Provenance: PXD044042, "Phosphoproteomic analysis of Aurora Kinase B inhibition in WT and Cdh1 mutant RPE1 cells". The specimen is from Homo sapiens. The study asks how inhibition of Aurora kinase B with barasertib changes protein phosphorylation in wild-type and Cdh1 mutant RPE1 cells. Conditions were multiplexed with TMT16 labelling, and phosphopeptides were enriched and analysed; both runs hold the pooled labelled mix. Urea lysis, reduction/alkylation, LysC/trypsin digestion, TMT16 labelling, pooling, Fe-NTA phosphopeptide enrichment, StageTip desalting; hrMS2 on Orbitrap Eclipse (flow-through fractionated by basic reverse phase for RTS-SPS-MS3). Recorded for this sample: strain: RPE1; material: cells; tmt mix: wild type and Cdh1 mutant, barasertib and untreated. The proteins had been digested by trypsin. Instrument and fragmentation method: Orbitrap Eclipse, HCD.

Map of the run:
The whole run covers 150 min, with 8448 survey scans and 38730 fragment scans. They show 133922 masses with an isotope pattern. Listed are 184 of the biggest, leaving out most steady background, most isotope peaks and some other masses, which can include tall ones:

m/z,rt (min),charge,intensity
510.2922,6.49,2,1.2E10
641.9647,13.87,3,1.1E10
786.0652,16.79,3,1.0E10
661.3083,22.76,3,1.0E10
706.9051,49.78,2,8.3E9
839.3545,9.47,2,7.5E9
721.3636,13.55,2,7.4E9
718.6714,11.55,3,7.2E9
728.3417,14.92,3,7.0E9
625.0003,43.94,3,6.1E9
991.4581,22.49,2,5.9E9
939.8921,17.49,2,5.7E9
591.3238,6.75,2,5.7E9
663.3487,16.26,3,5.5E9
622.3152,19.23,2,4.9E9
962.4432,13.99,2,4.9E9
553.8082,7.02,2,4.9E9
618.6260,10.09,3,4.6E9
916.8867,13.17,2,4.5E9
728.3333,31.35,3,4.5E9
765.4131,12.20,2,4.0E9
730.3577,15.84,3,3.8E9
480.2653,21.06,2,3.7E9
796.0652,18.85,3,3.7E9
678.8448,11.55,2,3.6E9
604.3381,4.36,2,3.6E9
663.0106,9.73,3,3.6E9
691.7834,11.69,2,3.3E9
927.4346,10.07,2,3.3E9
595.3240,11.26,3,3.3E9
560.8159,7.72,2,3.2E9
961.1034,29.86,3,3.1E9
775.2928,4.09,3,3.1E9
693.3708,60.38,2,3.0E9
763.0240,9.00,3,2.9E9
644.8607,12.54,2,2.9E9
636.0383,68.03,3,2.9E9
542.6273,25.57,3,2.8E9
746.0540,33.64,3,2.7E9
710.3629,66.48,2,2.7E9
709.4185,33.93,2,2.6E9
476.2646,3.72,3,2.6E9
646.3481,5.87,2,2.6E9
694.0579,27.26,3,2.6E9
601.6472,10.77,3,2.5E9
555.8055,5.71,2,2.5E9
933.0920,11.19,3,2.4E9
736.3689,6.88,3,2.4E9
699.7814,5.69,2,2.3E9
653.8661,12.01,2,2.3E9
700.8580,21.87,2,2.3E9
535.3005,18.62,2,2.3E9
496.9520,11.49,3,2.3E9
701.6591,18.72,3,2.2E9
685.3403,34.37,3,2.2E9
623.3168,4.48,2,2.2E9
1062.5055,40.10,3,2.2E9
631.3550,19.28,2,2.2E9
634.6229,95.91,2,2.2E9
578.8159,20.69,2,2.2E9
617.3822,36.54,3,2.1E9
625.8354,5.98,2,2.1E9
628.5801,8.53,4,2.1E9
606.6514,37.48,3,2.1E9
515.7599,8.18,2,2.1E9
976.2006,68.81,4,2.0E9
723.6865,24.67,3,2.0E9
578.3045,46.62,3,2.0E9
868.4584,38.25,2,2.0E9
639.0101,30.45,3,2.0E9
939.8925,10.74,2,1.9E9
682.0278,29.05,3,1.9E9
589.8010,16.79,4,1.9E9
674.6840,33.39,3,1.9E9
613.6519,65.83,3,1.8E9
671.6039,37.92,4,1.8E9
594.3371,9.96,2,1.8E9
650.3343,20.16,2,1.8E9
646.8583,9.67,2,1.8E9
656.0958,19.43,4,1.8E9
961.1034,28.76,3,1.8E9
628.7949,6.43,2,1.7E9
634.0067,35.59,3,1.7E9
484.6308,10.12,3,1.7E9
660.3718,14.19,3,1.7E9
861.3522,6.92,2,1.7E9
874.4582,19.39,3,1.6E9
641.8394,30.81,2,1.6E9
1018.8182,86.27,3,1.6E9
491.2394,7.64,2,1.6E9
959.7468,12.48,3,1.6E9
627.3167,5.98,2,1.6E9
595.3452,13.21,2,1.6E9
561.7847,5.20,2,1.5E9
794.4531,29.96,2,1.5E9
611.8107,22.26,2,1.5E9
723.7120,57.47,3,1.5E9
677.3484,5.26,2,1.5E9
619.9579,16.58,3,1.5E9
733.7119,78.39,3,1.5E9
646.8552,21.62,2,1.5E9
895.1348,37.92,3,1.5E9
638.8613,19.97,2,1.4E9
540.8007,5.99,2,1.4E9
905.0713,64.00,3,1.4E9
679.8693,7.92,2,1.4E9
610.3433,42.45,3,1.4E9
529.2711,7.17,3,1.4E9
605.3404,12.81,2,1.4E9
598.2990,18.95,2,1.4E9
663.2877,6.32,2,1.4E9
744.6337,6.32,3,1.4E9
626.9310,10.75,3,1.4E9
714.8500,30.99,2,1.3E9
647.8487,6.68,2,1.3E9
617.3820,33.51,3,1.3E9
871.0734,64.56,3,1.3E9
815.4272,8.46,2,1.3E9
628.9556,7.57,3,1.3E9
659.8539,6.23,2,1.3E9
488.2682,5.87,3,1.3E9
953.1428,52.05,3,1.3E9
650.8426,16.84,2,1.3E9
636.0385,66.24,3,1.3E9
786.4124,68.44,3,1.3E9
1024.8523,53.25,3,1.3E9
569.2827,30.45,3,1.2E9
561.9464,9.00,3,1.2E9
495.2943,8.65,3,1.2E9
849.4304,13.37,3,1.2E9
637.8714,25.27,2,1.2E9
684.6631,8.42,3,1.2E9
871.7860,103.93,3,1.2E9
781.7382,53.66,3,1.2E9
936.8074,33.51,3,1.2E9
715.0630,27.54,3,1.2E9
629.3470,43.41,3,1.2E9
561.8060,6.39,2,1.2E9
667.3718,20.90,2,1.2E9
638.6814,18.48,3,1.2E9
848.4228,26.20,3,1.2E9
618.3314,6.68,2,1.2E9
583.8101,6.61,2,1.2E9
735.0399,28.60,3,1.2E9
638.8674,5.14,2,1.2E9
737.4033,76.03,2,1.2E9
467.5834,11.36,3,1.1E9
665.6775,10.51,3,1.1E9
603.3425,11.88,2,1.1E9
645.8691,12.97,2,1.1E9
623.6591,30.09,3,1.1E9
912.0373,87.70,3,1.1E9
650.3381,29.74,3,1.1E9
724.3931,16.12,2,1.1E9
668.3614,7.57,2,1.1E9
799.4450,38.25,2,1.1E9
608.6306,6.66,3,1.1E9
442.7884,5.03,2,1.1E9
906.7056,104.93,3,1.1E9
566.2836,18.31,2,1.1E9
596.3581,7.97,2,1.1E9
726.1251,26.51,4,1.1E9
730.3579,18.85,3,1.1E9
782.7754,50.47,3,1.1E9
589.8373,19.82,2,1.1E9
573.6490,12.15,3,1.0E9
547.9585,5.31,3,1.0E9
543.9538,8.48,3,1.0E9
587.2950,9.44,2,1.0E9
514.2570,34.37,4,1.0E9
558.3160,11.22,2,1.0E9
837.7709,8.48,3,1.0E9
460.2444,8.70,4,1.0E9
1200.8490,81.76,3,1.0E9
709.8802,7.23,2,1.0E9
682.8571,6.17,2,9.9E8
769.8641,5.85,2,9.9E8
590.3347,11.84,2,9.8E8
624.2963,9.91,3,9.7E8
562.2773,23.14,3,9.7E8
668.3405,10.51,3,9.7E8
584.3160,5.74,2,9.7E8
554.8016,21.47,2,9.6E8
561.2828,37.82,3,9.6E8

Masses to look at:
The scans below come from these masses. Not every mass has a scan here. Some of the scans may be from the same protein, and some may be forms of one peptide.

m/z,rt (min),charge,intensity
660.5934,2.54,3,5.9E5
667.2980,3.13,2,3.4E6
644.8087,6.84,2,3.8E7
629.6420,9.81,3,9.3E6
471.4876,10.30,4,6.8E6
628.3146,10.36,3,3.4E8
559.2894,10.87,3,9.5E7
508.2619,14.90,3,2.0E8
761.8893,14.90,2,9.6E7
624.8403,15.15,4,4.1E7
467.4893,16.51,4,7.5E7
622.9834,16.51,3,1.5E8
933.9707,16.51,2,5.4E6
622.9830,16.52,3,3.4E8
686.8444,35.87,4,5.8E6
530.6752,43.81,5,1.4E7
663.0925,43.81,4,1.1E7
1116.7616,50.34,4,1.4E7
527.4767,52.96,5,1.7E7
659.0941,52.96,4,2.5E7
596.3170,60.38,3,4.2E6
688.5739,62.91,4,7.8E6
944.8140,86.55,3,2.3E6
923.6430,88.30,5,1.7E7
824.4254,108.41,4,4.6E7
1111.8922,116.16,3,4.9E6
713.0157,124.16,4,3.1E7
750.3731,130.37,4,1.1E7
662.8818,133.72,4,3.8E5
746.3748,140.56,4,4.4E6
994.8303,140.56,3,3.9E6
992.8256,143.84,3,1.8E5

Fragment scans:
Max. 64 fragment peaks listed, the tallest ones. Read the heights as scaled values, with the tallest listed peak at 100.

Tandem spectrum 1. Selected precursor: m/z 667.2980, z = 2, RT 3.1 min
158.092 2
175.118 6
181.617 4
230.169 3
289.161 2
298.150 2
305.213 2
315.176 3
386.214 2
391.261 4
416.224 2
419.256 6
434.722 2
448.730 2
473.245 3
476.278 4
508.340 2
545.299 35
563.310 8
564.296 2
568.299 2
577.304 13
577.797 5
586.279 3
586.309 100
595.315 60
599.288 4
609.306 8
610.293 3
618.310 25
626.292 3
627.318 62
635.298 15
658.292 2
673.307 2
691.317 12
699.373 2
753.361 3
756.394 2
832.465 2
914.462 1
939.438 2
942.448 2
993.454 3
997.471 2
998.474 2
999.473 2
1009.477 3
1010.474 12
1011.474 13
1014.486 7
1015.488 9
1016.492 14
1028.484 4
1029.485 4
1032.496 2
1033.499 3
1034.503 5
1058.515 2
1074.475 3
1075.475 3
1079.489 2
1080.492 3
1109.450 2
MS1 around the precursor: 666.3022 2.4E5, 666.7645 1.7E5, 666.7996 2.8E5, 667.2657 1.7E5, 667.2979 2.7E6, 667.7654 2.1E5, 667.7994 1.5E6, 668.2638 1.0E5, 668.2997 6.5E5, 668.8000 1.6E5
Candidate: (+304.21)-NGS(+79.97)PGGTGM(+15.99)R, confident, 99%
From: StAR-related lipid transfer protein 13 (STARD13, Q9Y3M8)
Ion assignments:
ion	m/z
y1-17	158.092
y1	175.118
cleaved tag	305.213
y3-64	315.176
a1	391.261
y4-64	416.224
b1	419.256
y5-64	473.245
b2	476.278
b3-98	545.299
prec-98^2	618.310
y7-64	627.318
prec-64^2	635.298
prec-18^2	658.292
y7-18	673.307
y7	691.317
b5-98	699.373
b6-98	756.394
b8-98	914.462

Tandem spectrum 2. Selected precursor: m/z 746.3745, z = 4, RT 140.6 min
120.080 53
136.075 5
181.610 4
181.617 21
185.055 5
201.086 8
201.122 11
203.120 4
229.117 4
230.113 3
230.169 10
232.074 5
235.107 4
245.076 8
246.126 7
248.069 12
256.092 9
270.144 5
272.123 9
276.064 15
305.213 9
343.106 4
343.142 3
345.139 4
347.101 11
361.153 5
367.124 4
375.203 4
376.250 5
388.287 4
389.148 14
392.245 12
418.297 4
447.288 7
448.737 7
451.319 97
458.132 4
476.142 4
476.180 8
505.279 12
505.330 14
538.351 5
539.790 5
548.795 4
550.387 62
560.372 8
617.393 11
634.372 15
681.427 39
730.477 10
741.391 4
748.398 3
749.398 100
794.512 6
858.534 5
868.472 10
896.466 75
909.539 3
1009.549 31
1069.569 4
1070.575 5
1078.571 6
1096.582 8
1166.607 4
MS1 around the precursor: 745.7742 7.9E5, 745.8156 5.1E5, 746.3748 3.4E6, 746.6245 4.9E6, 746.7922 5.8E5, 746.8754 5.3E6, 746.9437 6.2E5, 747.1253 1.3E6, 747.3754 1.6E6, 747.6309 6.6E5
Candidate: (+304.21)-SIEDFISC(+57.02)LDSAAEAC(+57.02)DIMVK(+304.21), confident, 99%
From: E3 UFM1-protein ligase 1 (UFL1, O94874)
Ion assignments:
ion	m/z
immonium F	120.080
int. AE	201.086
int. IS	201.122
int. LD	229.117
int. SAA	230.113
int. AC(+57.02)	232.074
int. ED	245.076
int. SC(+57.02)	248.069
int. AAE	272.123
int. C(+57.02)D	276.064
cleaved tag	305.213
int. ISC(+57.02)-18	343.142
int. DSAA	345.139
int. AC(+57.02)D	347.101
int. ISC(+57.02)	361.153
int. C(+57.02)LD	389.148
b1	392.245
y1	451.319
int. EAC(+57.02)D	476.142
int. SC(+57.02)LD	476.180
b2	505.330
y2	550.387
b3	634.372
y3	681.427
b4	749.398
y4	794.512
a5	868.472
b5	896.466
y5	909.539
b6	1009.549
y6	1069.569
b7-18	1078.571
b7	1096.582

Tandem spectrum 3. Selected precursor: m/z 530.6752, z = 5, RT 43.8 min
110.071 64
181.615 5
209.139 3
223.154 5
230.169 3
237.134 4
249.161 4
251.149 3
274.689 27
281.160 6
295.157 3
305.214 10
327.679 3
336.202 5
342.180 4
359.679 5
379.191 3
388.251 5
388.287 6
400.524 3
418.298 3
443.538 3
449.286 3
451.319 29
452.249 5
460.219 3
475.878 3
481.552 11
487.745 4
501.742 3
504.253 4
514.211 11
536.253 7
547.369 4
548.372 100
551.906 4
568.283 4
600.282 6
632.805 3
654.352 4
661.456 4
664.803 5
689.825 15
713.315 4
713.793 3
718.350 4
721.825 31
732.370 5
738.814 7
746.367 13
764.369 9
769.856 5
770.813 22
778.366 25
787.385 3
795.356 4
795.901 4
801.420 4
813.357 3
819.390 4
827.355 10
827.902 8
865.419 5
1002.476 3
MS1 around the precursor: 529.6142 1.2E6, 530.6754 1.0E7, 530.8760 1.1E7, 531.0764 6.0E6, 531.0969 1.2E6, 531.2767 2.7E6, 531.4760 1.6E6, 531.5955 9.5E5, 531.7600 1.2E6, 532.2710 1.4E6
Candidate: (+304.21)-M(+15.99)HEFHS(+79.97)QENLVVHIPK(+304.21), confident, 99%
From: StAR-related lipid transfer protein 13 (STARD13, Q9Y3M8)
Ion assignments:
ion	m/z
immonium H	110.071
int. VH-28	209.139
int. HI-28	223.154
int. VH	237.134
int. HI	251.149
y2^2	274.689
b2^2	295.157
cleaved tag	305.214
int. VVH	336.202
b3^2	359.679
int. LVVH	449.286
y1	451.319
b1	452.249
b5^2	501.742
b9^3	514.211
b6-98^2	536.253
y2	548.372
b10^3	551.906
b7-98^2	600.282
b3-64	654.352
y3	661.456
b8-98^2	664.803
b8^2	713.793
b3	718.350
b9-98^2	721.825
b9^2	770.813
b10-98^2	778.366
b4-64	801.420
b10^2	827.355
b11-98^2	827.902
b4	865.419
b5	1002.476

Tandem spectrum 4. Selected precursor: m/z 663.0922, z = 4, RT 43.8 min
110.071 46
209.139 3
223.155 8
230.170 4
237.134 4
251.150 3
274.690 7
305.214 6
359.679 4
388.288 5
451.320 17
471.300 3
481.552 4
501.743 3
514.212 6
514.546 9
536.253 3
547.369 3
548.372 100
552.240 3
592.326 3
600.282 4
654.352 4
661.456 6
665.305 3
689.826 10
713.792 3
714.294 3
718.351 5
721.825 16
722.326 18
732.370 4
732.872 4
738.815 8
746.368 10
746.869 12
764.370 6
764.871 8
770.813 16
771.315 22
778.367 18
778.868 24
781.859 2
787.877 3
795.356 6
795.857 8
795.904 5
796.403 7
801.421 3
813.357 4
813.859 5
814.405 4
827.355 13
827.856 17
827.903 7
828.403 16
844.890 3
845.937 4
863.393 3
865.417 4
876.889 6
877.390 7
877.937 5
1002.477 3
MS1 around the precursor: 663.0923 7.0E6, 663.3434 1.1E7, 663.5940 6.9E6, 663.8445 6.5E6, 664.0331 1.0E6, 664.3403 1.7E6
The same neutral mass as scan 3, at another charge and at about the same time. Shared peaks include scan 3's b8^2, b9^2, b9^3, b10^2, y1, y2, y2^2 and y3.
Candidate: (+304.21)-M(+15.99)HEFHS(+79.97)QENLVVHIPK(+304.21), confident, 99%
From: StAR-related lipid transfer protein 13 (STARD13, Q9Y3M8)
Ion assignments:
ion	m/z
immonium H	110.071
int. VH-28	209.139
int. HI-28	223.155
int. VH	237.134
int. HI	251.150
y2^2	274.690
cleaved tag	305.214
b3^2	359.679
y1	451.320
b5^2	501.743
b9^3	514.212
b9^3 M+1	514.546
b6-98^2	536.253
y2	548.372
b7-98^2	600.282
b3-64	654.352
y3	661.456
b8^2	713.792
b8^2 M+1	714.294
b3	718.351
b9-98^2	721.825
b9-98^2 M+1	722.326
b9^2	770.813
b9^2 M+1	771.315
b10-98^2	778.367
b10-98^2 M+1	778.868
b4-64	801.421
b10^2	827.355
b10^2 M+1	827.856
b11-98^2	827.903
b4	865.417
b11^2	876.889
b11^2 M+1	877.390
b5	1002.477

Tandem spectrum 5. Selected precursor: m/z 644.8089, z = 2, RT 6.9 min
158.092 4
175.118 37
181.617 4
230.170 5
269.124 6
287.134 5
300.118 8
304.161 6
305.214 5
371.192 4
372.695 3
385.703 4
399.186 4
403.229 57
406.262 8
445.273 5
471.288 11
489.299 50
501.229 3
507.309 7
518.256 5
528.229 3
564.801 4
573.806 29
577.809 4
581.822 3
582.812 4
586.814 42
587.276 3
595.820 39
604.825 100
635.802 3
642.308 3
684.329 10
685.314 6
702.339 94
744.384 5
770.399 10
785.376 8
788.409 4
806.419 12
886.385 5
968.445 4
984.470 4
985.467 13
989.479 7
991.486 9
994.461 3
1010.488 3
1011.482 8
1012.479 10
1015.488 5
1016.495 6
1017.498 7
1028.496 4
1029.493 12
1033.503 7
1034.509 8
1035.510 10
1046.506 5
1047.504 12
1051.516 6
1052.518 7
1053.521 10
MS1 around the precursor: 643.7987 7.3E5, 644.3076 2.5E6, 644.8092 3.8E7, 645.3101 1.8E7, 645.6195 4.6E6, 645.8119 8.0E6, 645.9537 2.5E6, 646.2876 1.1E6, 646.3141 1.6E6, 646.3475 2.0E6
Candidate: (+304.21)-TT(+79.97)PSDVER, fairly confident, 95%; (+304.21)-TTPS(+79.97)DVER, doubtful, 5%
The site of the modification is ambiguous.
From: StAR-related lipid transfer protein 13 (STARD13, Q9Y3M8)
Ion assignments, taking the likeliest candidate:
ion	m/z
y1-17	158.092
y1	175.118
y2-17	287.134
int. PSD	300.118
y2	304.161
cleaved tag	305.214
int. PSDV	399.186
y3	403.229
b1	406.262
b2-98	489.299
y4-17	501.229
y4	518.256
int. PSDVE	528.229
b2	587.276
prec-98^2	595.820
prec-18^2	635.802
b3	684.329
y6-17	685.314
y6	702.339
y7-98	785.376
b5-98	788.409
b5	886.385

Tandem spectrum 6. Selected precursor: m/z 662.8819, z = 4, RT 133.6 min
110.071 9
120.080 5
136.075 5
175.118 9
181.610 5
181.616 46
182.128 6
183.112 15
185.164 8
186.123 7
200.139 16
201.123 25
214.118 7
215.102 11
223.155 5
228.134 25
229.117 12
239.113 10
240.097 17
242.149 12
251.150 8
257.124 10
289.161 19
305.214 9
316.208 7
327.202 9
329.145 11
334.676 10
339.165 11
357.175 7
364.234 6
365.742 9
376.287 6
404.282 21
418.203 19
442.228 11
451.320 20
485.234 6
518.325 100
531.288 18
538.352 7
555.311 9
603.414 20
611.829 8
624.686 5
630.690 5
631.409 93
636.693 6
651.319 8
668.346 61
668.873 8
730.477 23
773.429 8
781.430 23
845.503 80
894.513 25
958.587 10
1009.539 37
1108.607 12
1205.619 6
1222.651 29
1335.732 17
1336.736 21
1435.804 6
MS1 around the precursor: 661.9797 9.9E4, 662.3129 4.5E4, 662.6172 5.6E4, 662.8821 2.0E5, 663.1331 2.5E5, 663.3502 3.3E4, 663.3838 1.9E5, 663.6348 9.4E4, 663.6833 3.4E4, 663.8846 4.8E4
Candidate: (+304.21)-VNIVDLQQVINVDLIHIENR, confident, 99%
From: E3 UFM1-protein ligase 1 (UFL1, O94874)
Ion assignments:
ion	m/z
immonium H	110.071
y1	175.118
int. NV-28	186.123
int. NI-28	200.139
int. DL-28	201.123
int. NV	214.118
int. VD	215.102
int. IH-28	223.155
int. NI	228.134
int. DL	229.117
int. LQ	242.149
int. IH	251.150
int. QQ	257.124
y2	289.161
cleaved tag	305.214
int. NIV	327.202
int. NVD	329.145
y5^2	334.676
int. DLQ	357.175
int. LIH	364.234
a1	376.287
b1	404.282
y3	418.203
int. NIVD	442.228
int. DLQQ	485.234
b2	518.325
y4	531.288
a3	603.414
y10^2	611.829
b3	631.409
y5-17	651.319
y5	668.346
b4	730.477
y6	781.430
b5	845.503
y7	894.513
b6	958.587
y8	1009.539
y9	1108.607
y10-17	1205.619
y10	1222.651
y11	1335.732
y11 M+1	1336.736

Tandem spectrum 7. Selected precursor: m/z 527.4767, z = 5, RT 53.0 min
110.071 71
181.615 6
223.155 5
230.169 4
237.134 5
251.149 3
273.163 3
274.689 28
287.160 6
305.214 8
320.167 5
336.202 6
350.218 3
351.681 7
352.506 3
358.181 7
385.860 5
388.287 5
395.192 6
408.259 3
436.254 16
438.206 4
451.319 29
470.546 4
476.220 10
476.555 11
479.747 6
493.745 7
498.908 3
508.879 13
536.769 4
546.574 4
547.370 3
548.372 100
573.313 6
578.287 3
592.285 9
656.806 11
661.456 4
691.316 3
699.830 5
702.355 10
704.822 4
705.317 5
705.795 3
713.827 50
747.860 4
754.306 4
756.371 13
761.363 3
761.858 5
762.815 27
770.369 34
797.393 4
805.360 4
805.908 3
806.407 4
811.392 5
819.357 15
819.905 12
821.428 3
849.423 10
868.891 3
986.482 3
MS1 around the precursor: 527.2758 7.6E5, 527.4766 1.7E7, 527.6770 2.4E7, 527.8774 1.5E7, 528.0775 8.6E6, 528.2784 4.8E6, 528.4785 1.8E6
Relative to scan 3, this peptide measures about 15.99 Da lighter. The peaks in common include that scan's y1, y2, y2^2 and y3. Moved by the same mass, divided by the ion's charge: that scan's b1 to 436.254, b2^2 to 287.160, b3 to 702.355, b3^2 to 351.681, b4 to 849.423.
Candidate: (+304.21)-MHEFHS(+79.97)QENLVVHIPK(+304.21), confident, 99%
From: StAR-related lipid transfer protein 13 (STARD13, Q9Y3M8)
Ion assignments:
ion	m/z
immonium H	110.071
int. HI-28	223.155
int. VH	237.134
int. HI	251.149
y2^2	274.689
b2^2	287.160
cleaved tag	305.214
int. VVH	336.202
int. VHI	350.218
b3^2	351.681
a1	408.259
b1	436.254
y1	451.319
b5^2	493.745
b9^3	508.879
b10^3	546.574
y2	548.372
b2	573.313
b7-98^2	592.285
b8-98^2	656.806
y3	661.456
b3	702.355
b8^2	705.795
b9-98^2	713.827
b9-17^2	754.306
b9^2	762.815
b10-98^2	770.369
b10^2	819.357
b11-98^2	819.905
a4	821.428
b4	849.423
b11^2	868.891
b5	986.482

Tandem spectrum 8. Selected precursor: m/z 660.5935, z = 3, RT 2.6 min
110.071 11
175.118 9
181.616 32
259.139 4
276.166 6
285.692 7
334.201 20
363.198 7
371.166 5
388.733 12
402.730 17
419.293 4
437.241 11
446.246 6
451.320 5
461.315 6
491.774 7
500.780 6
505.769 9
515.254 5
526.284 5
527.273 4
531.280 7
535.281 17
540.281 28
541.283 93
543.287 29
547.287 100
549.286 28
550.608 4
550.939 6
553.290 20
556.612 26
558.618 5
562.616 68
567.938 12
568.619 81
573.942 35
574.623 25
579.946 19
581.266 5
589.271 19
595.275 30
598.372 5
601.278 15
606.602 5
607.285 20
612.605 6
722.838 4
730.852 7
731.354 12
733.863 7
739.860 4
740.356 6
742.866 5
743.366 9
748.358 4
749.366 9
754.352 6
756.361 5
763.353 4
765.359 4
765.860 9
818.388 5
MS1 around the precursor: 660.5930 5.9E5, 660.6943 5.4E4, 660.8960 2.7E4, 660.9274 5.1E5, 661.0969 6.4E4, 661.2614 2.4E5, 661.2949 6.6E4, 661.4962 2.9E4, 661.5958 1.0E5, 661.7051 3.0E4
Candidate: (+304.21)-RHS(+79.97)HS(+79.97)HS(+79.97)PM(+15.99)STR, leaning, 80%; (+304.21)-RHS(+79.97)HSHS(+79.97)PM(+15.99)S(+79.97)TR, doubtful, 5%
The site of the modification is ambiguous.
From: Transformer-2 protein homolog beta (TRA2B, P62995)
Ion assignments, taking the likeliest candidate:
ion	m/z
immonium H	110.071
y1	175.118
y2-17	259.139
y2	276.166
b3-98^2	334.201
y3	363.198
b4-98^2	402.730
b1	461.315
y5-64	543.287
y5-18	589.271
b2	598.372
y5	607.285

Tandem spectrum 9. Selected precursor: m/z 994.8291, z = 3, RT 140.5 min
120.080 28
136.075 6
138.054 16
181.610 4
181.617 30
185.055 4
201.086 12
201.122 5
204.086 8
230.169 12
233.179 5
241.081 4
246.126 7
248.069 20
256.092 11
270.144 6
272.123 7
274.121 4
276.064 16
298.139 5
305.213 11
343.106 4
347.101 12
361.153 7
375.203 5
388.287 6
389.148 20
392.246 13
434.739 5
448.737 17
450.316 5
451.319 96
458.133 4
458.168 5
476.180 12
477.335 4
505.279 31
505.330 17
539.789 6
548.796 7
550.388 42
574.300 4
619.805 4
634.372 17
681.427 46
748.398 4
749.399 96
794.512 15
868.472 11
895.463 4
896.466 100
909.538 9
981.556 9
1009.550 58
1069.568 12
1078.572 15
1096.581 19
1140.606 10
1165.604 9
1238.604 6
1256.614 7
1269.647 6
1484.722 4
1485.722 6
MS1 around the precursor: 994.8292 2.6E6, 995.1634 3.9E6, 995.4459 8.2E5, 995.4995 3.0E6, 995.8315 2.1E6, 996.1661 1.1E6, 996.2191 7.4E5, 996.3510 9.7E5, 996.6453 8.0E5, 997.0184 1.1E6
The same neutral mass as scan 2, in a different charge state and at about the same time. Recurring here: scan 2's b6, b7, y1, y2, y3, y4, y5 and y6.
Candidate: (+304.21)-SIEDFISC(+57.02)LDSAAEAC(+57.02)DIMVK(+304.21), confident, 99%
From: E3 UFM1-protein ligase 1 (UFL1, O94874)
Ion assignments:
ion	m/z
immonium F	120.080
int. AE	201.086
int. IS	201.122
int. C(+57.02)L-28	246.126
int. SC(+57.02)	248.069
int. AAE	272.123
int. C(+57.02)L	274.121
int. C(+57.02)D	276.064
cleaved tag	305.213
int. AC(+57.02)D	347.101
int. ISC(+57.02)	361.153
int. C(+57.02)LD	389.148
b1	392.246
y1	451.319
int. SC(+57.02)LD	476.180
a2	477.335
b2	505.330
y2	550.388
b3	634.372
y3	681.427
b4	749.399
y4	794.512
a5	868.472
b5	896.466
y5	909.538
a6	981.556
b6	1009.550
y6	1069.568
b7-18	1078.572
b7	1096.581
y7	1140.606
b8-18	1238.604
b8	1256.614
y8	1269.647
b10	1484.722
b10 M+1	1485.722

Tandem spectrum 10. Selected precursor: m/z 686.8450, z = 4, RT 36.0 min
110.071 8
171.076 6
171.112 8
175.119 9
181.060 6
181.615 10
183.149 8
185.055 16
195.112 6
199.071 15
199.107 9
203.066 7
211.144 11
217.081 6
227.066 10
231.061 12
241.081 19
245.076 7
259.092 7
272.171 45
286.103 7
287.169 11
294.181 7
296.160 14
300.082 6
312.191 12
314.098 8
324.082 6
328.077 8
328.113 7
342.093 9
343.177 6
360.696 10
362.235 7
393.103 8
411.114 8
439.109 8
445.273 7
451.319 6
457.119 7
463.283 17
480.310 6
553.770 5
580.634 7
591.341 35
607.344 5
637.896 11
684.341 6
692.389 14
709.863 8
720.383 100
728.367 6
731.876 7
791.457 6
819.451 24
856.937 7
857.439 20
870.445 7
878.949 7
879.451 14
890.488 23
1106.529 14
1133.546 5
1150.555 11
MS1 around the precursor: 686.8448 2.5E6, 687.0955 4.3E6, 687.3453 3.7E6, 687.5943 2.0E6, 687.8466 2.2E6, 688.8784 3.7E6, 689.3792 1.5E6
Candidate: (+304.21)-GTQEVAPPTPLTPTSHTANTS(+79.97)PR, leaning, 70%; (+304.21)-GTQEVAPPTPLTPTSHT(+79.97)ANTSPR, doubtful, 10%; (+304.21)-GTQEVAPPTPLTPTSHTANT(+79.97)SPR, doubtful, 5%; something unlisted, doubtful, 15%
The site of the modification is ambiguous.
From: Casein kinase I isoform delta (CSNK1D, P48730)
Ion assignments, taking the likeliest candidate:
ion	m/z
immonium H	110.071
y1	175.119
y2	272.171
int. TPL-18	294.181
int. PPT	296.160
int. TPL	312.191
b1	362.235
b2-18	445.273
b2	463.283
b3	591.341
int. PPTPLT	607.344
a4	692.389
b4	720.383
y7-98	728.367
a5	791.457
b5	819.451
y17-98^2	878.949
y17-98^2 M+1	879.451
b6	890.488
y11-98	1150.555

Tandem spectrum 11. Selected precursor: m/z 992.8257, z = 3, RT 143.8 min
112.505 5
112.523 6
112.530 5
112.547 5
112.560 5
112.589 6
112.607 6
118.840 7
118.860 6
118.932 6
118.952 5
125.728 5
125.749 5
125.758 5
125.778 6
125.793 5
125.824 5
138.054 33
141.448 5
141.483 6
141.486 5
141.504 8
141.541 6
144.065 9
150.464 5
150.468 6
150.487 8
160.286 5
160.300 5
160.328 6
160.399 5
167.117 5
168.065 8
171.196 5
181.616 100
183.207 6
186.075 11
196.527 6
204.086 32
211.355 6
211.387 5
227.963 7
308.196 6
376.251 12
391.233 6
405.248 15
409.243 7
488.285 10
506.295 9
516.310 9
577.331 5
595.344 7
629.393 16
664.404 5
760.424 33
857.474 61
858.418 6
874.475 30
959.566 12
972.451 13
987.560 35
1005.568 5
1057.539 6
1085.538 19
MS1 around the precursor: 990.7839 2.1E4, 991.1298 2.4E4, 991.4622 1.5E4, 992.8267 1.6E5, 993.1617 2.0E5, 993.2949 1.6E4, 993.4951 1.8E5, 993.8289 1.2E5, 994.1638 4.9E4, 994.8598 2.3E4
Candidate: no reliable match

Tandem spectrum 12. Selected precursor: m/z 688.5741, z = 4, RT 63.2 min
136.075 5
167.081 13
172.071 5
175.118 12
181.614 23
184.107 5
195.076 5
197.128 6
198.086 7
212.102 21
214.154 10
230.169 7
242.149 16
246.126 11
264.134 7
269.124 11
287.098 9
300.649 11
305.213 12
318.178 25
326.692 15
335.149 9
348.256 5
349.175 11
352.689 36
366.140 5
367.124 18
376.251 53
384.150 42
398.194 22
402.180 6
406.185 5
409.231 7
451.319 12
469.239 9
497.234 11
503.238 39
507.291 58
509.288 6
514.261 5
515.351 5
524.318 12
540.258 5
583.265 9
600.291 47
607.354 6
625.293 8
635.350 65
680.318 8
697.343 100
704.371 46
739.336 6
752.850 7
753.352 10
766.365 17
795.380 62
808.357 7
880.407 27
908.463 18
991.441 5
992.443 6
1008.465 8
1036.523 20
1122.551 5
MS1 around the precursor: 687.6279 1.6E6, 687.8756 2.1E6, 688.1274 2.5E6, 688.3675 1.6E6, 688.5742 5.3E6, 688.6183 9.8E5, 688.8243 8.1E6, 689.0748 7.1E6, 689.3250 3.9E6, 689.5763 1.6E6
Candidate: (+304.21)-AMQC(+57.02)IQIPNGDLQNS(+79.97)PPPAC(+57.02)R, confident, 99%
From: StAR-related lipid transfer protein 13 (STARD13, Q9Y3M8)
Ion assignments:
ion	m/z
int. NG	172.071
y1	175.118
int. PN-28	184.107
int. PN	212.102
int. IQ-28	214.154
int. IQ	242.149
int. PNG	269.124
int. NGD	287.098
y5^2	300.649
cleaved tag	305.213
y2	335.149
a1	348.256
y6^2	349.175
b1	376.251
int. PNGD	384.150
int. QC(+57.02)I	402.180
y3	406.185
int. PNGDL	497.234
y4	503.238
b2	507.291
y5-17	583.265
y5	600.291
a3	607.354
int. PNGDLQ	625.293
b3	635.350
y6-17	680.318
y6	697.343
y14-98^2	752.850
y14-98^2 M+1	753.352
y7-98	766.365
b4	795.380
y8-98	880.407
b5	908.463
y9-98	1008.465
b6	1036.523

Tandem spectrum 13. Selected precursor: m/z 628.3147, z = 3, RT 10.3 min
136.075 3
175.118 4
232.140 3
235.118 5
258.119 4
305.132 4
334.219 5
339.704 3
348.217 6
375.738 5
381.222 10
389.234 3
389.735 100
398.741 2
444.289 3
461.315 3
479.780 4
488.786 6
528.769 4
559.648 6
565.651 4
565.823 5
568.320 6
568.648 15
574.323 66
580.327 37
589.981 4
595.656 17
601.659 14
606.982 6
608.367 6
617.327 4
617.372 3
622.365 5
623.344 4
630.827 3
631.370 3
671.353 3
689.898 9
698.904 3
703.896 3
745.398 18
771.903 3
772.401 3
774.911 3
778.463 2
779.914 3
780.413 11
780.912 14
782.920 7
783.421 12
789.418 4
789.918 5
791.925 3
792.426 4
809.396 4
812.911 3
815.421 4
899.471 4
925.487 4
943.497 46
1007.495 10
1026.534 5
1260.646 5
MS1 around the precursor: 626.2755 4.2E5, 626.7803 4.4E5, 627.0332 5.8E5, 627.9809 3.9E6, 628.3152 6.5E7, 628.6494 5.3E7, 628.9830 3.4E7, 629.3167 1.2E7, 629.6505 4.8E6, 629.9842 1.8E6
Candidate: (+304.21)-RPHT(+79.97)PTPGIYM(+15.99)GR, confident, 99%
From: Transformer-2 protein homolog beta (TRA2B, P62995)
Ion assignments:
ion	m/z
immonium Y	136.075
y1	175.118
y2	232.140
b3-17^2	339.704
b3^2	348.217
b4-98^2	389.735
b1	461.315
b6-98^2	488.786
b6-18^2	528.769
b8-98^2	565.823
prec-98^3	595.656
prec-64^3	606.982
b9-98^2	622.365
b9^2	671.353
b10-98^2	703.896
y7-64	745.398
b4-98	778.463
y7	809.396
y9-64	943.497
y9	1007.495

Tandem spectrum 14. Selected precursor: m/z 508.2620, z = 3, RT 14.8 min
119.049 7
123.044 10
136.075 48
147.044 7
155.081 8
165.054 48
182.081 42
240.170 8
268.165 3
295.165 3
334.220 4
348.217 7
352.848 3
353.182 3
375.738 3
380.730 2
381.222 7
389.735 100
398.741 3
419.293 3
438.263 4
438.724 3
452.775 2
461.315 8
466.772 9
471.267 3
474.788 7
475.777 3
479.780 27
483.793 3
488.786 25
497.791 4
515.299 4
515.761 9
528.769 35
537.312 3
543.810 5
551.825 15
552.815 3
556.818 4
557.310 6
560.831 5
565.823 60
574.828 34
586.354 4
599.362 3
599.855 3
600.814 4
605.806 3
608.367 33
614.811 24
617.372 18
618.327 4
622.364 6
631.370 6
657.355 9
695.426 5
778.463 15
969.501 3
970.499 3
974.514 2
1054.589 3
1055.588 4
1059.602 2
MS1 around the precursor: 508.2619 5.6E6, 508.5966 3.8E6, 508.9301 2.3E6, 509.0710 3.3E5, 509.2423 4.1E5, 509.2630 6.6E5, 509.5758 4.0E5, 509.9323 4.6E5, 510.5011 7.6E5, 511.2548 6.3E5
Candidate: (+304.21)-RPHT(+79.97)PTPGIY, confident, 99%
From: Transformer-2 protein homolog beta (TRA2B, P62995)
Ion assignments:
ion	m/z
immonium Y	136.075
int. PG	155.081
y1	182.081
int. PGI	268.165
y2	295.165
b3^2	348.217
int. PTPG	353.182
b4-98^2	389.735
b5-98^2	438.263
b4^2	438.724
b1	461.315
b6-98^2	488.786
b6-18^2	528.769
b7-98^2	537.312
b8-98^2	565.823
b8-18^2	605.806
b8^2	614.811
b9-98^2	622.364
b3	695.426
b4-98	778.463

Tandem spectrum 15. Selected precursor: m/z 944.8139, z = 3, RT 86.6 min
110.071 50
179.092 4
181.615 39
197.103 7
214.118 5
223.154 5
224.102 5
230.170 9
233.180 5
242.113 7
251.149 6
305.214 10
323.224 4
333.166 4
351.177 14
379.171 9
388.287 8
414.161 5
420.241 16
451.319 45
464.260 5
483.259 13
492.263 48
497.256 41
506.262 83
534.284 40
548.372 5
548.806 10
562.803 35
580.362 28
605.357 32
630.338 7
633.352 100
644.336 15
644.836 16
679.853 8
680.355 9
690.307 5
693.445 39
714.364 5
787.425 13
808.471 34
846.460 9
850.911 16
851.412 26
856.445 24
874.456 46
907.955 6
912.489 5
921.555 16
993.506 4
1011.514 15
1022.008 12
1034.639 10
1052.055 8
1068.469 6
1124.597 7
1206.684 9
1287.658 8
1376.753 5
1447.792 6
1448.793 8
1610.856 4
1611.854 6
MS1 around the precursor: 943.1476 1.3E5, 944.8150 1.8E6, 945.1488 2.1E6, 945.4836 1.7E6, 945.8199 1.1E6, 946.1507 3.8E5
Candidate: (+304.21)-DNVPGSHLYAS(+79.97)TGDLLDLEK(+304.21), fairly confident, 90%; (+304.21)-DNVPGSHLYAST(+79.97)GDLLDLEK(+304.21), doubtful, 10%
The site of the modification is ambiguous.
From: StAR-related lipid transfer protein 13 (STARD13, Q9Y3M8)
Ion assignments, taking the likeliest candidate:
ion	m/z
immonium H	110.071
int. NV	214.118
int. HL-28	223.154
int. PGS-18	224.102
int. PGS	242.113
int. HL	251.149
cleaved tag	305.214
int. PGSH	379.171
b1	420.241
y1	451.319
b7-18^2	497.256
b7^2	506.262
b2	534.284
b8^2	562.803
y2	580.362
a3	605.357
b3	633.352
b9^2	644.336
b9^2 M+1	644.836
b10^2	679.853
b10^2 M+1	680.355
y3	693.445
b11-98^2	714.364
b5	787.425
y4	808.471
a6	846.460
b14-98^2	850.911
b14-98^2 M+1	851.412
b6-18	856.445
b6	874.456
y5	921.555
b7-18	993.506
b7	1011.514
y6	1034.639
b8	1124.597
y8	1206.684
b9	1287.658
y10-98	1376.753
y11-98	1447.792
y11-98 M+1	1448.793
y12-98	1610.856
y12-98 M+1	1611.854

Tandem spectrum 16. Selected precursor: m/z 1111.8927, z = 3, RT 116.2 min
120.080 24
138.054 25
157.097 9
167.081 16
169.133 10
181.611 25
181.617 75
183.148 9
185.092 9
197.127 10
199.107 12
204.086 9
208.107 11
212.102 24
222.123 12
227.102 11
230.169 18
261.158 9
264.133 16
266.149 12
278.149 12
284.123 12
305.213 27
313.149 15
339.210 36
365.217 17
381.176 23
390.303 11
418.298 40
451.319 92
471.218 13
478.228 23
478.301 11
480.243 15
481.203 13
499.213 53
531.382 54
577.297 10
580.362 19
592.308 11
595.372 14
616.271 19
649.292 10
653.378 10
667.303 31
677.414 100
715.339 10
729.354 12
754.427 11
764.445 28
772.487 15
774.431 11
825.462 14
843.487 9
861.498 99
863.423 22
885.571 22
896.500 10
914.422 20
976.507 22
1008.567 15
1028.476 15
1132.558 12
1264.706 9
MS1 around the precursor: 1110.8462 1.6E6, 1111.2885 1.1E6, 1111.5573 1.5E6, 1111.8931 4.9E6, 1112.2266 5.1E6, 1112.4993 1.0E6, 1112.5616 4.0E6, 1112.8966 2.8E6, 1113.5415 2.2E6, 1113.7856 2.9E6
Candidate: none found

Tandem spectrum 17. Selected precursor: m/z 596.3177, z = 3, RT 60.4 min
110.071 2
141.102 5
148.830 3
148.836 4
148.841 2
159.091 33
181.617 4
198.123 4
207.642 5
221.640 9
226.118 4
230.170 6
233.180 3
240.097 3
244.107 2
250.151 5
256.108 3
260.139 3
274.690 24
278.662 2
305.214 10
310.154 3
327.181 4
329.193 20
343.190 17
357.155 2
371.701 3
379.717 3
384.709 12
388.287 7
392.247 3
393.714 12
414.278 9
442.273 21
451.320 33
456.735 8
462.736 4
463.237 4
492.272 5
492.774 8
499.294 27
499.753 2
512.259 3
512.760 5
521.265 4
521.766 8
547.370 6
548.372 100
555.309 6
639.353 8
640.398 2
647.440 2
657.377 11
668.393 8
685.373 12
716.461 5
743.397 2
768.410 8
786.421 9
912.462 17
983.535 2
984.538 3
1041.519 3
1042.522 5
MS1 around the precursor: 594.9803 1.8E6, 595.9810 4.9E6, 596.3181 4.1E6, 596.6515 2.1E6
Candidate: (+304.21)-HGWTWS(+79.97)VPK(+304.21) isolated at M+1, confident, 98%
From: StAR-related lipid transfer protein 13 (STARD13, Q9Y3M8)
Ion assignments:
ion	m/z
immonium H	110.071
immonium W	159.091
b1^2	221.640
int. GW	244.107
b2^2	250.151
y2^2	274.690
cleaved tag	305.214
b3^2	343.190
b4-18^2	384.709
b4^2	393.714
a1	414.278
b1	442.273
y1	451.320
b2	499.294
b6-98^2	521.265
b6-98^2 M+1	521.766
y2	548.372
y3	647.440
a3	657.377
b3	685.373
y4-98	716.461
b4-18	768.410
b4	786.421
b6-98	1041.519
b6-98 M+1	1042.522

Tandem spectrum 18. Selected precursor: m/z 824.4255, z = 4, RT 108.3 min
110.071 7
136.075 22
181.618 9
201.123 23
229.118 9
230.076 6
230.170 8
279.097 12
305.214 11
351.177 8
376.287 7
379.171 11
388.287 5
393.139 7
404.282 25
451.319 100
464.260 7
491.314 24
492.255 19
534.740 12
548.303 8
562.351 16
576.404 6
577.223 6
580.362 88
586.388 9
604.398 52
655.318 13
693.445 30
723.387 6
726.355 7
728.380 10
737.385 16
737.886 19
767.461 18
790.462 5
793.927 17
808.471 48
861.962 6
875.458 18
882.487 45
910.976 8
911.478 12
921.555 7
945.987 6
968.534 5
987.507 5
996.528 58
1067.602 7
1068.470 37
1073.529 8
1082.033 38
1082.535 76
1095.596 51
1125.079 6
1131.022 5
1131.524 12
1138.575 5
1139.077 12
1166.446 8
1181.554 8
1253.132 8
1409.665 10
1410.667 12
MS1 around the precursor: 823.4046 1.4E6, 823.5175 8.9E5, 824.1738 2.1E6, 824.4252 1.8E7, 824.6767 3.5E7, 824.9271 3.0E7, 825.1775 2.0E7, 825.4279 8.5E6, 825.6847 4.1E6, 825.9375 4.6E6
Against scan 15, this peptide measures about 462.25 Da heavier. Recurring here: scan 15's y1, y2, y3, y4 and y5. Moved by the same mass, divided by the ion's charge: that scan's b1 to 882.487 (b5 here), b2 to 996.528 (b6 here), b3 to 1095.596 (b7 here), b7^2 to 737.385 (b11^2 here), b8^2 to 793.927 (b12^2 here).
Candidate: (+304.21)-VSIYDNVPGSHLYAS(+79.97)TGDLLDLEK(+304.21), tentative, 55%; (+304.21)-VSIYDNVPGSHLYAST(+79.97)GDLLDLEK(+304.21), tentative, 40%
The site of the modification is ambiguous.
From: StAR-related lipid transfer protein 13 (STARD13, Q9Y3M8)
Ion assignments, taking the likeliest candidate:
ion	m/z
immonium H	110.071
immonium Y	136.075
int. SI	201.123
int. DL	229.118
int. DN	230.076
int. YD	279.097
cleaved tag	305.214
a1	376.287
int. PGSH	379.171
int. YDN	393.139
b1	404.282
y1	451.319
b2	491.314
int. PGSHL	492.255
y2-18	562.351
a3	576.404
y2	580.362
b3-18	586.388
b3	604.398
int. PGSHLY	655.318
y3	693.445
b11-18^2	728.380
b11^2	737.385
b11^2 M+1	737.886
b4	767.461
y4-18	790.462
b12^2	793.927
y4	808.471
b13^2	875.458
b5	882.487
b14^2	910.976
b14^2 M+1	911.478
y5	921.555
a6	968.534
b6	996.528
a7	1067.602
b18-98^2	1082.033
b18-98^2 M+1	1082.535
b7	1095.596
b18^2	1131.022
b18^2 M+1	1131.524
b19-98^2	1138.575
b19-98^2 M+1	1139.077

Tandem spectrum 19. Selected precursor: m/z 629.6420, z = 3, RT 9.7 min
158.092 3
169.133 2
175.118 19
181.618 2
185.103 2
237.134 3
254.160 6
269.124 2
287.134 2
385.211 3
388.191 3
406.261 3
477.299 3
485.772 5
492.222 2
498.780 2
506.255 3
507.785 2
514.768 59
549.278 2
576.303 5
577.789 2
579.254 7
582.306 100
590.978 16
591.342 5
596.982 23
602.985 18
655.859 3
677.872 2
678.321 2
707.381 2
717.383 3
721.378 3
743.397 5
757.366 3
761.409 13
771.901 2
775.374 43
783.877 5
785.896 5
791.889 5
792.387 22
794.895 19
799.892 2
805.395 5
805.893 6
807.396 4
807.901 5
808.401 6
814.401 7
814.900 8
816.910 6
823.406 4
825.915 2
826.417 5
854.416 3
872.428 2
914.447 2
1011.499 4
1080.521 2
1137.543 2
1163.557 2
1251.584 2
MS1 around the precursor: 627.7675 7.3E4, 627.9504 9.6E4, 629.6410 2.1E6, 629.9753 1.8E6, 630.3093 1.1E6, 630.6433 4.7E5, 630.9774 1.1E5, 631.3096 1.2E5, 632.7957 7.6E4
Candidate: (+304.21)-TANTS(+79.97)PRPVSGMER, confident, 99%
From: Casein kinase I isoform delta (CSNK1D, P48730)
Ion assignments:
ion	m/z
y1-17	158.092
y1	175.118
int. PR	254.160
y2-17	287.134
y7^2	388.191
b1	406.261
b2	477.299
y4	492.222
y9-17^2	506.255
b7-98^2	507.785
y9^2	514.768
y10-98^2	549.278
y5	579.254
b3	591.342
prec-98^3	596.982
b11-98^2	677.872
y6	678.321
b12-98^2	743.397
y7-18	757.366
b5-98	761.409
y7	775.374
b12^2	792.387
y8-17	914.447
y9-17	1011.499

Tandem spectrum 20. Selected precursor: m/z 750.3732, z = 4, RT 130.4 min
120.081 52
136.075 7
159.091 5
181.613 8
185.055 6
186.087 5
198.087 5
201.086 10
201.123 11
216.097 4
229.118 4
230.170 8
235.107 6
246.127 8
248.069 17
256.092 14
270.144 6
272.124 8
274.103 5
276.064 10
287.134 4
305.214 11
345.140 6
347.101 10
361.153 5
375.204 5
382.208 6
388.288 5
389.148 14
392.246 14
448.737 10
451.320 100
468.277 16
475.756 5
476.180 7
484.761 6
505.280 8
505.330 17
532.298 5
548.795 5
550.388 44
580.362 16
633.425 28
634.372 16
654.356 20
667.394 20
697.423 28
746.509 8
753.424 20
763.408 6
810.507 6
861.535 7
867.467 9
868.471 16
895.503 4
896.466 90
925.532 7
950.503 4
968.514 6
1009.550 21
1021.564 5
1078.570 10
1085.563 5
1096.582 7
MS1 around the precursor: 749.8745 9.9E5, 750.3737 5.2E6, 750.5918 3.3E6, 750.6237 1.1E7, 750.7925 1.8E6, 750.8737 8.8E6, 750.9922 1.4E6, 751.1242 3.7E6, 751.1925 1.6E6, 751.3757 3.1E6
Against scan 2, the neutral mass is about 15.99 Da heavier. The peaks in common include that scan's b1, b2, b3, b5, b6, b7, y1 and y2. Shifted by that mass: that scan's y3 to 697.423, y4 to 810.507, y5 to 925.532, y6 to 1085.563.
Candidate: (+304.21)-SIEDFISC(+57.02)LDSAAEAC(+57.02)DIM(+15.99)VK(+304.21), confident, 99%
From: E3 UFM1-protein ligase 1 (UFL1, O94874)
Ion assignments:
ion	m/z
immonium F	120.081
int. AE	201.086
int. IS	201.123
int. LD	229.118
int. SC(+57.02)	248.069
int. DSA-18	256.092
int. AAE	272.124
int. DSA	274.103
int. C(+57.02)D	276.064
cleaved tag	305.214
int. DSAA	345.140
int. AC(+57.02)D	347.101
int. ISC(+57.02)	361.153
int. C(+57.02)LD	389.148
b1	392.246
y1	451.320
int. SC(+57.02)LD	476.180
b2	505.330
y2	550.388
y3-64	633.425
b3	634.372
y3	697.423
y4-64	746.509
y4	810.507
y5-64	861.535
a5	868.471
b5	896.466
y5	925.532
b6	1009.550
y6-64	1021.564
b7-18	1078.570
y6	1085.563
b7	1096.582

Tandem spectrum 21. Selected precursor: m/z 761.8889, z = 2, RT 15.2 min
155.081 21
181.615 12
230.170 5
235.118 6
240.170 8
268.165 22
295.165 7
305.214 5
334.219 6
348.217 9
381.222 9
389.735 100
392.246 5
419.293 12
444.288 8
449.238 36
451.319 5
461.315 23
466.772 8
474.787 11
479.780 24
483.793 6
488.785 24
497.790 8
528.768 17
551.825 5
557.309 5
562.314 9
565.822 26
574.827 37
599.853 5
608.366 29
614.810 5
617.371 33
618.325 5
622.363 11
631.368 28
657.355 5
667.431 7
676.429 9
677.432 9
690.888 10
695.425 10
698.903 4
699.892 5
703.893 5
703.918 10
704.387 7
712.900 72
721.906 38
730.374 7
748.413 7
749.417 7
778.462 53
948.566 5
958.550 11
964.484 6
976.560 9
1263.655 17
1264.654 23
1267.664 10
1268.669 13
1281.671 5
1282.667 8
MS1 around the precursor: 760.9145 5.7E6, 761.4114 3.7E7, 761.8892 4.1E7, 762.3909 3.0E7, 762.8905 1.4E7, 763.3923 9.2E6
The same neutral mass as scan 14, at another charge and at about the same time. Recurring here: scan 14's b1, b3, b8^2 and y2.
Candidate: (+304.21)-RPHT(+79.97)PTPGIY, confident, 99%
From: Transformer-2 protein homolog beta (TRA2B, P62995)
Ion assignments:
ion	m/z
int. PGI	268.165
y2	295.165
cleaved tag	305.214
y4	449.238
b1	461.315
b6-98^2	488.785
b6-18^2	528.768
b8-98^2	565.822
b8^2	614.810
b9-98^2	622.363
a3	667.431
b3	695.425
prec-98^2	712.900
y7-98	730.374
b4-98	778.462
y9-98	964.484
b6-98	976.560

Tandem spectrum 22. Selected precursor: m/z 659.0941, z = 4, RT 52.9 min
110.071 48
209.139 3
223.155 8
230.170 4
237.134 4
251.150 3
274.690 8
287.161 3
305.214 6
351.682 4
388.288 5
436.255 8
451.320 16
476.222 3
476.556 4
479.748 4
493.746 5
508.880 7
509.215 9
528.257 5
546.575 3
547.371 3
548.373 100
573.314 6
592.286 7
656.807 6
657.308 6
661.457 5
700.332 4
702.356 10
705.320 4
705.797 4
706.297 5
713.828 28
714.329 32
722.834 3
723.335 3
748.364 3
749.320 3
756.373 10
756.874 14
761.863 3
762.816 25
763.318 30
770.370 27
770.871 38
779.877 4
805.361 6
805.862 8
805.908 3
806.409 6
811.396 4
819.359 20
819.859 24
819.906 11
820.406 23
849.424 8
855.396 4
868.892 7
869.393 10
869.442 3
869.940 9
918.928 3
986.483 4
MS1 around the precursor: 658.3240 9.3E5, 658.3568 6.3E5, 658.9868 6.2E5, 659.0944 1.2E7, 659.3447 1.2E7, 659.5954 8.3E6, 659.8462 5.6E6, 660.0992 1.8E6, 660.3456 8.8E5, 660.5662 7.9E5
The same neutral mass as scan 7, at another charge and at about the same time. Shared peaks include scan 7's b9^3, b10^2, b10^3, b11^2, y1, y2, y2^2 and y3.
Candidate: (+304.21)-MHEFHS(+79.97)QENLVVHIPK(+304.21), confident, 99%
From: StAR-related lipid transfer protein 13 (STARD13, Q9Y3M8)
Ion assignments:
ion	m/z
immonium H	110.071
int. VH-28	209.139
int. HI-28	223.155
int. VH	237.134
int. HI	251.150
y2^2	274.690
b2^2	287.161
cleaved tag	305.214
b3^2	351.682
b1	436.255
y1	451.320
b5^2	493.746
b9^3	508.880
b9^3 M+1	509.215
b6-98^2	528.257
b10^3	546.575
y2	548.373
b2	573.314
b7-98^2	592.286
b8-98^2	656.807
b8-98^2 M+1	657.308
y3	661.457
b3	702.356
b8^2	705.797
b8^2 M+1	706.297
b9-98^2	713.828
b9-98^2 M+1	714.329
b9^2	762.816
b9^2 M+1	763.318
b10-98^2	770.370
b10-98^2 M+1	770.871
b10^2	819.359
b10^2 M+1	819.859
b11-98^2	819.906
b4	849.424
b11^2	868.892
b11^2 M+1	869.393
b12-98^2	869.442
b5	986.483

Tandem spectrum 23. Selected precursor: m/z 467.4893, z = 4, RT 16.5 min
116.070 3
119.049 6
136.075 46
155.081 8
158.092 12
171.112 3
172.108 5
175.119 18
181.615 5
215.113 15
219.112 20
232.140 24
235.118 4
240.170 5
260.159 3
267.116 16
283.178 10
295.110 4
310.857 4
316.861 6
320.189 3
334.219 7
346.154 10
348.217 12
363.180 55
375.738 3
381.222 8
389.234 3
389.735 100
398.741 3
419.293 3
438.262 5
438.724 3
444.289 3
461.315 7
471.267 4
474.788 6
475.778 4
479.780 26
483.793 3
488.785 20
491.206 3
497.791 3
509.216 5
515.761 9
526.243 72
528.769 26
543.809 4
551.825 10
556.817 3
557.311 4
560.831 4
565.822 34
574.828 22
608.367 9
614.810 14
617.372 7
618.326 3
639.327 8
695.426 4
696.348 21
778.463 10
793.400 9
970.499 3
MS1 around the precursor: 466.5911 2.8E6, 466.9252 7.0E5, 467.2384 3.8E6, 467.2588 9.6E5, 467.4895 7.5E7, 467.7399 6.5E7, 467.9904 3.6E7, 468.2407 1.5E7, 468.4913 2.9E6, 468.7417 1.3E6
Compared with scan 13, this peptide measures about 15.99 Da lighter. Shared peaks include scan 13's b1, b3^2, y1 and y2. Shifted by that mass: scan 13's y7 to 793.400.
Candidate: (+304.21)-RPHT(+79.97)PTPGIYMGR, confident, 98%
From: Transformer-2 protein homolog beta (TRA2B, P62995)
Ion assignments:
ion	m/z
immonium Y	136.075
int. PG	155.081
y1-17	158.092
int. GI	171.112
y1	175.119
y2-17	215.113
y2	232.140
int. PH	235.118
int. YM-28	267.116
int. YM	295.110
y3-17	346.154
b3^2	348.217
y3	363.180
b4-98^2	389.735
b5-98^2	438.262
b4^2	438.724
b1	461.315
b6-98^2	488.785
y4-17	509.216
y4	526.243
b6-18^2	528.769
b8-98^2	565.822
b8^2	614.810
y5	639.327
b3	695.426
y6	696.348
b4-98	778.463
y7	793.400

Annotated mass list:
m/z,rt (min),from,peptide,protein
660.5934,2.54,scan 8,(+304.21)-RHS(+79.97)HS(+79.97)HS(+79.97)PM(+15.99)STR (site uncertain),TRA2B
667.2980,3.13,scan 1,(+304.21)-NGS(+79.97)PGGTGM(+15.99)R,STARD13
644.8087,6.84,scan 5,(+304.21)-TT(+79.97)PSDVER (site uncertain),STARD13
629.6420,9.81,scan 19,(+304.21)-TANTS(+79.97)PRPVSGMER,CSNK1D
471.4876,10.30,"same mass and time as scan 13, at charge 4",(+304.21)-RPHT(+79.97)PTPGIYM(+15.99)GR,TRA2B
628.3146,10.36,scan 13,(+304.21)-RPHT(+79.97)PTPGIYM(+15.99)GR,TRA2B
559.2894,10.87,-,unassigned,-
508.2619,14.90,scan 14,(+304.21)-RPHT(+79.97)PTPGIY,TRA2B
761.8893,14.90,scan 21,(+304.21)-RPHT(+79.97)PTPGIY,TRA2B
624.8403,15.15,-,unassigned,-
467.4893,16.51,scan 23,(+304.21)-RPHT(+79.97)PTPGIYMGR,TRA2B
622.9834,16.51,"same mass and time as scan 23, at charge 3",(+304.21)-RPHT(+79.97)PTPGIYMGR,TRA2B
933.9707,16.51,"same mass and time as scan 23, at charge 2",(+304.21)-RPHT(+79.97)PTPGIYMGR,TRA2B
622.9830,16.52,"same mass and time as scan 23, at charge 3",(+304.21)-RPHT(+79.97)PTPGIYMGR,TRA2B
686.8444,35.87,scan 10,(+304.21)-GTQEVAPPTPLTPTSHTANTS(+79.97)PR (site uncertain),CSNK1D
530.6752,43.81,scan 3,(+304.21)-M(+15.99)HEFHS(+79.97)QENLVVHIPK(+304.21),STARD13
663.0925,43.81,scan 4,(+304.21)-M(+15.99)HEFHS(+79.97)QENLVVHIPK(+304.21),STARD13
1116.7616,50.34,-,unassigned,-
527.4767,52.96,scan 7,(+304.21)-MHEFHS(+79.97)QENLVVHIPK(+304.21),STARD13
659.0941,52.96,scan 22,(+304.21)-MHEFHS(+79.97)QENLVVHIPK(+304.21),STARD13
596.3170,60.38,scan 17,(+304.21)-HGWTWS(+79.97)VPK(+304.21) isolated at M+1,STARD13
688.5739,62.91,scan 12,(+304.21)-AMQC(+57.02)IQIPNGDLQNS(+79.97)PPPAC(+57.02)R,STARD13
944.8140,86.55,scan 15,(+304.21)-DNVPGSHLYAS(+79.97)TGDLLDLEK(+304.21) (site uncertain),STARD13
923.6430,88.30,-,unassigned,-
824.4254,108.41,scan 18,(+304.21)-VSIYDNVPGSHLYAS(+79.97)TGDLLDLEK(+304.21) (site uncertain),STARD13
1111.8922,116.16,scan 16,unassigned,-
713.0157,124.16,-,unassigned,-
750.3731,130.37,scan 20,(+304.21)-SIEDFISC(+57.02)LDSAAEAC(+57.02)DIM(+15.99)VK(+304.21),UFL1
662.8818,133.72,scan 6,(+304.21)-VNIVDLQQVINVDLIHIENR,UFL1
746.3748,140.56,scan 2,(+304.21)-SIEDFISC(+57.02)LDSAAEAC(+57.02)DIMVK(+304.21),UFL1
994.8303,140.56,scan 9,(+304.21)-SIEDFISC(+57.02)LDSAAEAC(+57.02)DIMVK(+304.21),UFL1
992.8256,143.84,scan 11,unassigned,-

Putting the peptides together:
- Scans 1, 3, 4, 5, 7, 12, 15, 17, 18 and 22: 7 peptides of StAR-related lipid transfer protein 13 (STARD13, Q9Y3M8). These scans cover residues 169-178, 300-320, 384-399, 456-479, 546-553 and 637-645 of its 1113 residues.
- Scans 2, 6, 9 and 20: 2 peptides of E3 UFM1-protein ligase 1 (UFL1, O94874). These scans cover residues 77-96 and 634-654 of its 794 residues.
- Scans 8, 13, 14, 21 and 23: 3 peptides of Transformer-2 protein homolog beta (TRA2B, P62995). These scans cover residues 93-104 and 198-210 of its 288 residues.
- Scans 10 and 19: 2 peptides of Casein kinase I isoform delta (CSNK1D, P48730). These scans cover residues 336-365 of its 415 residues.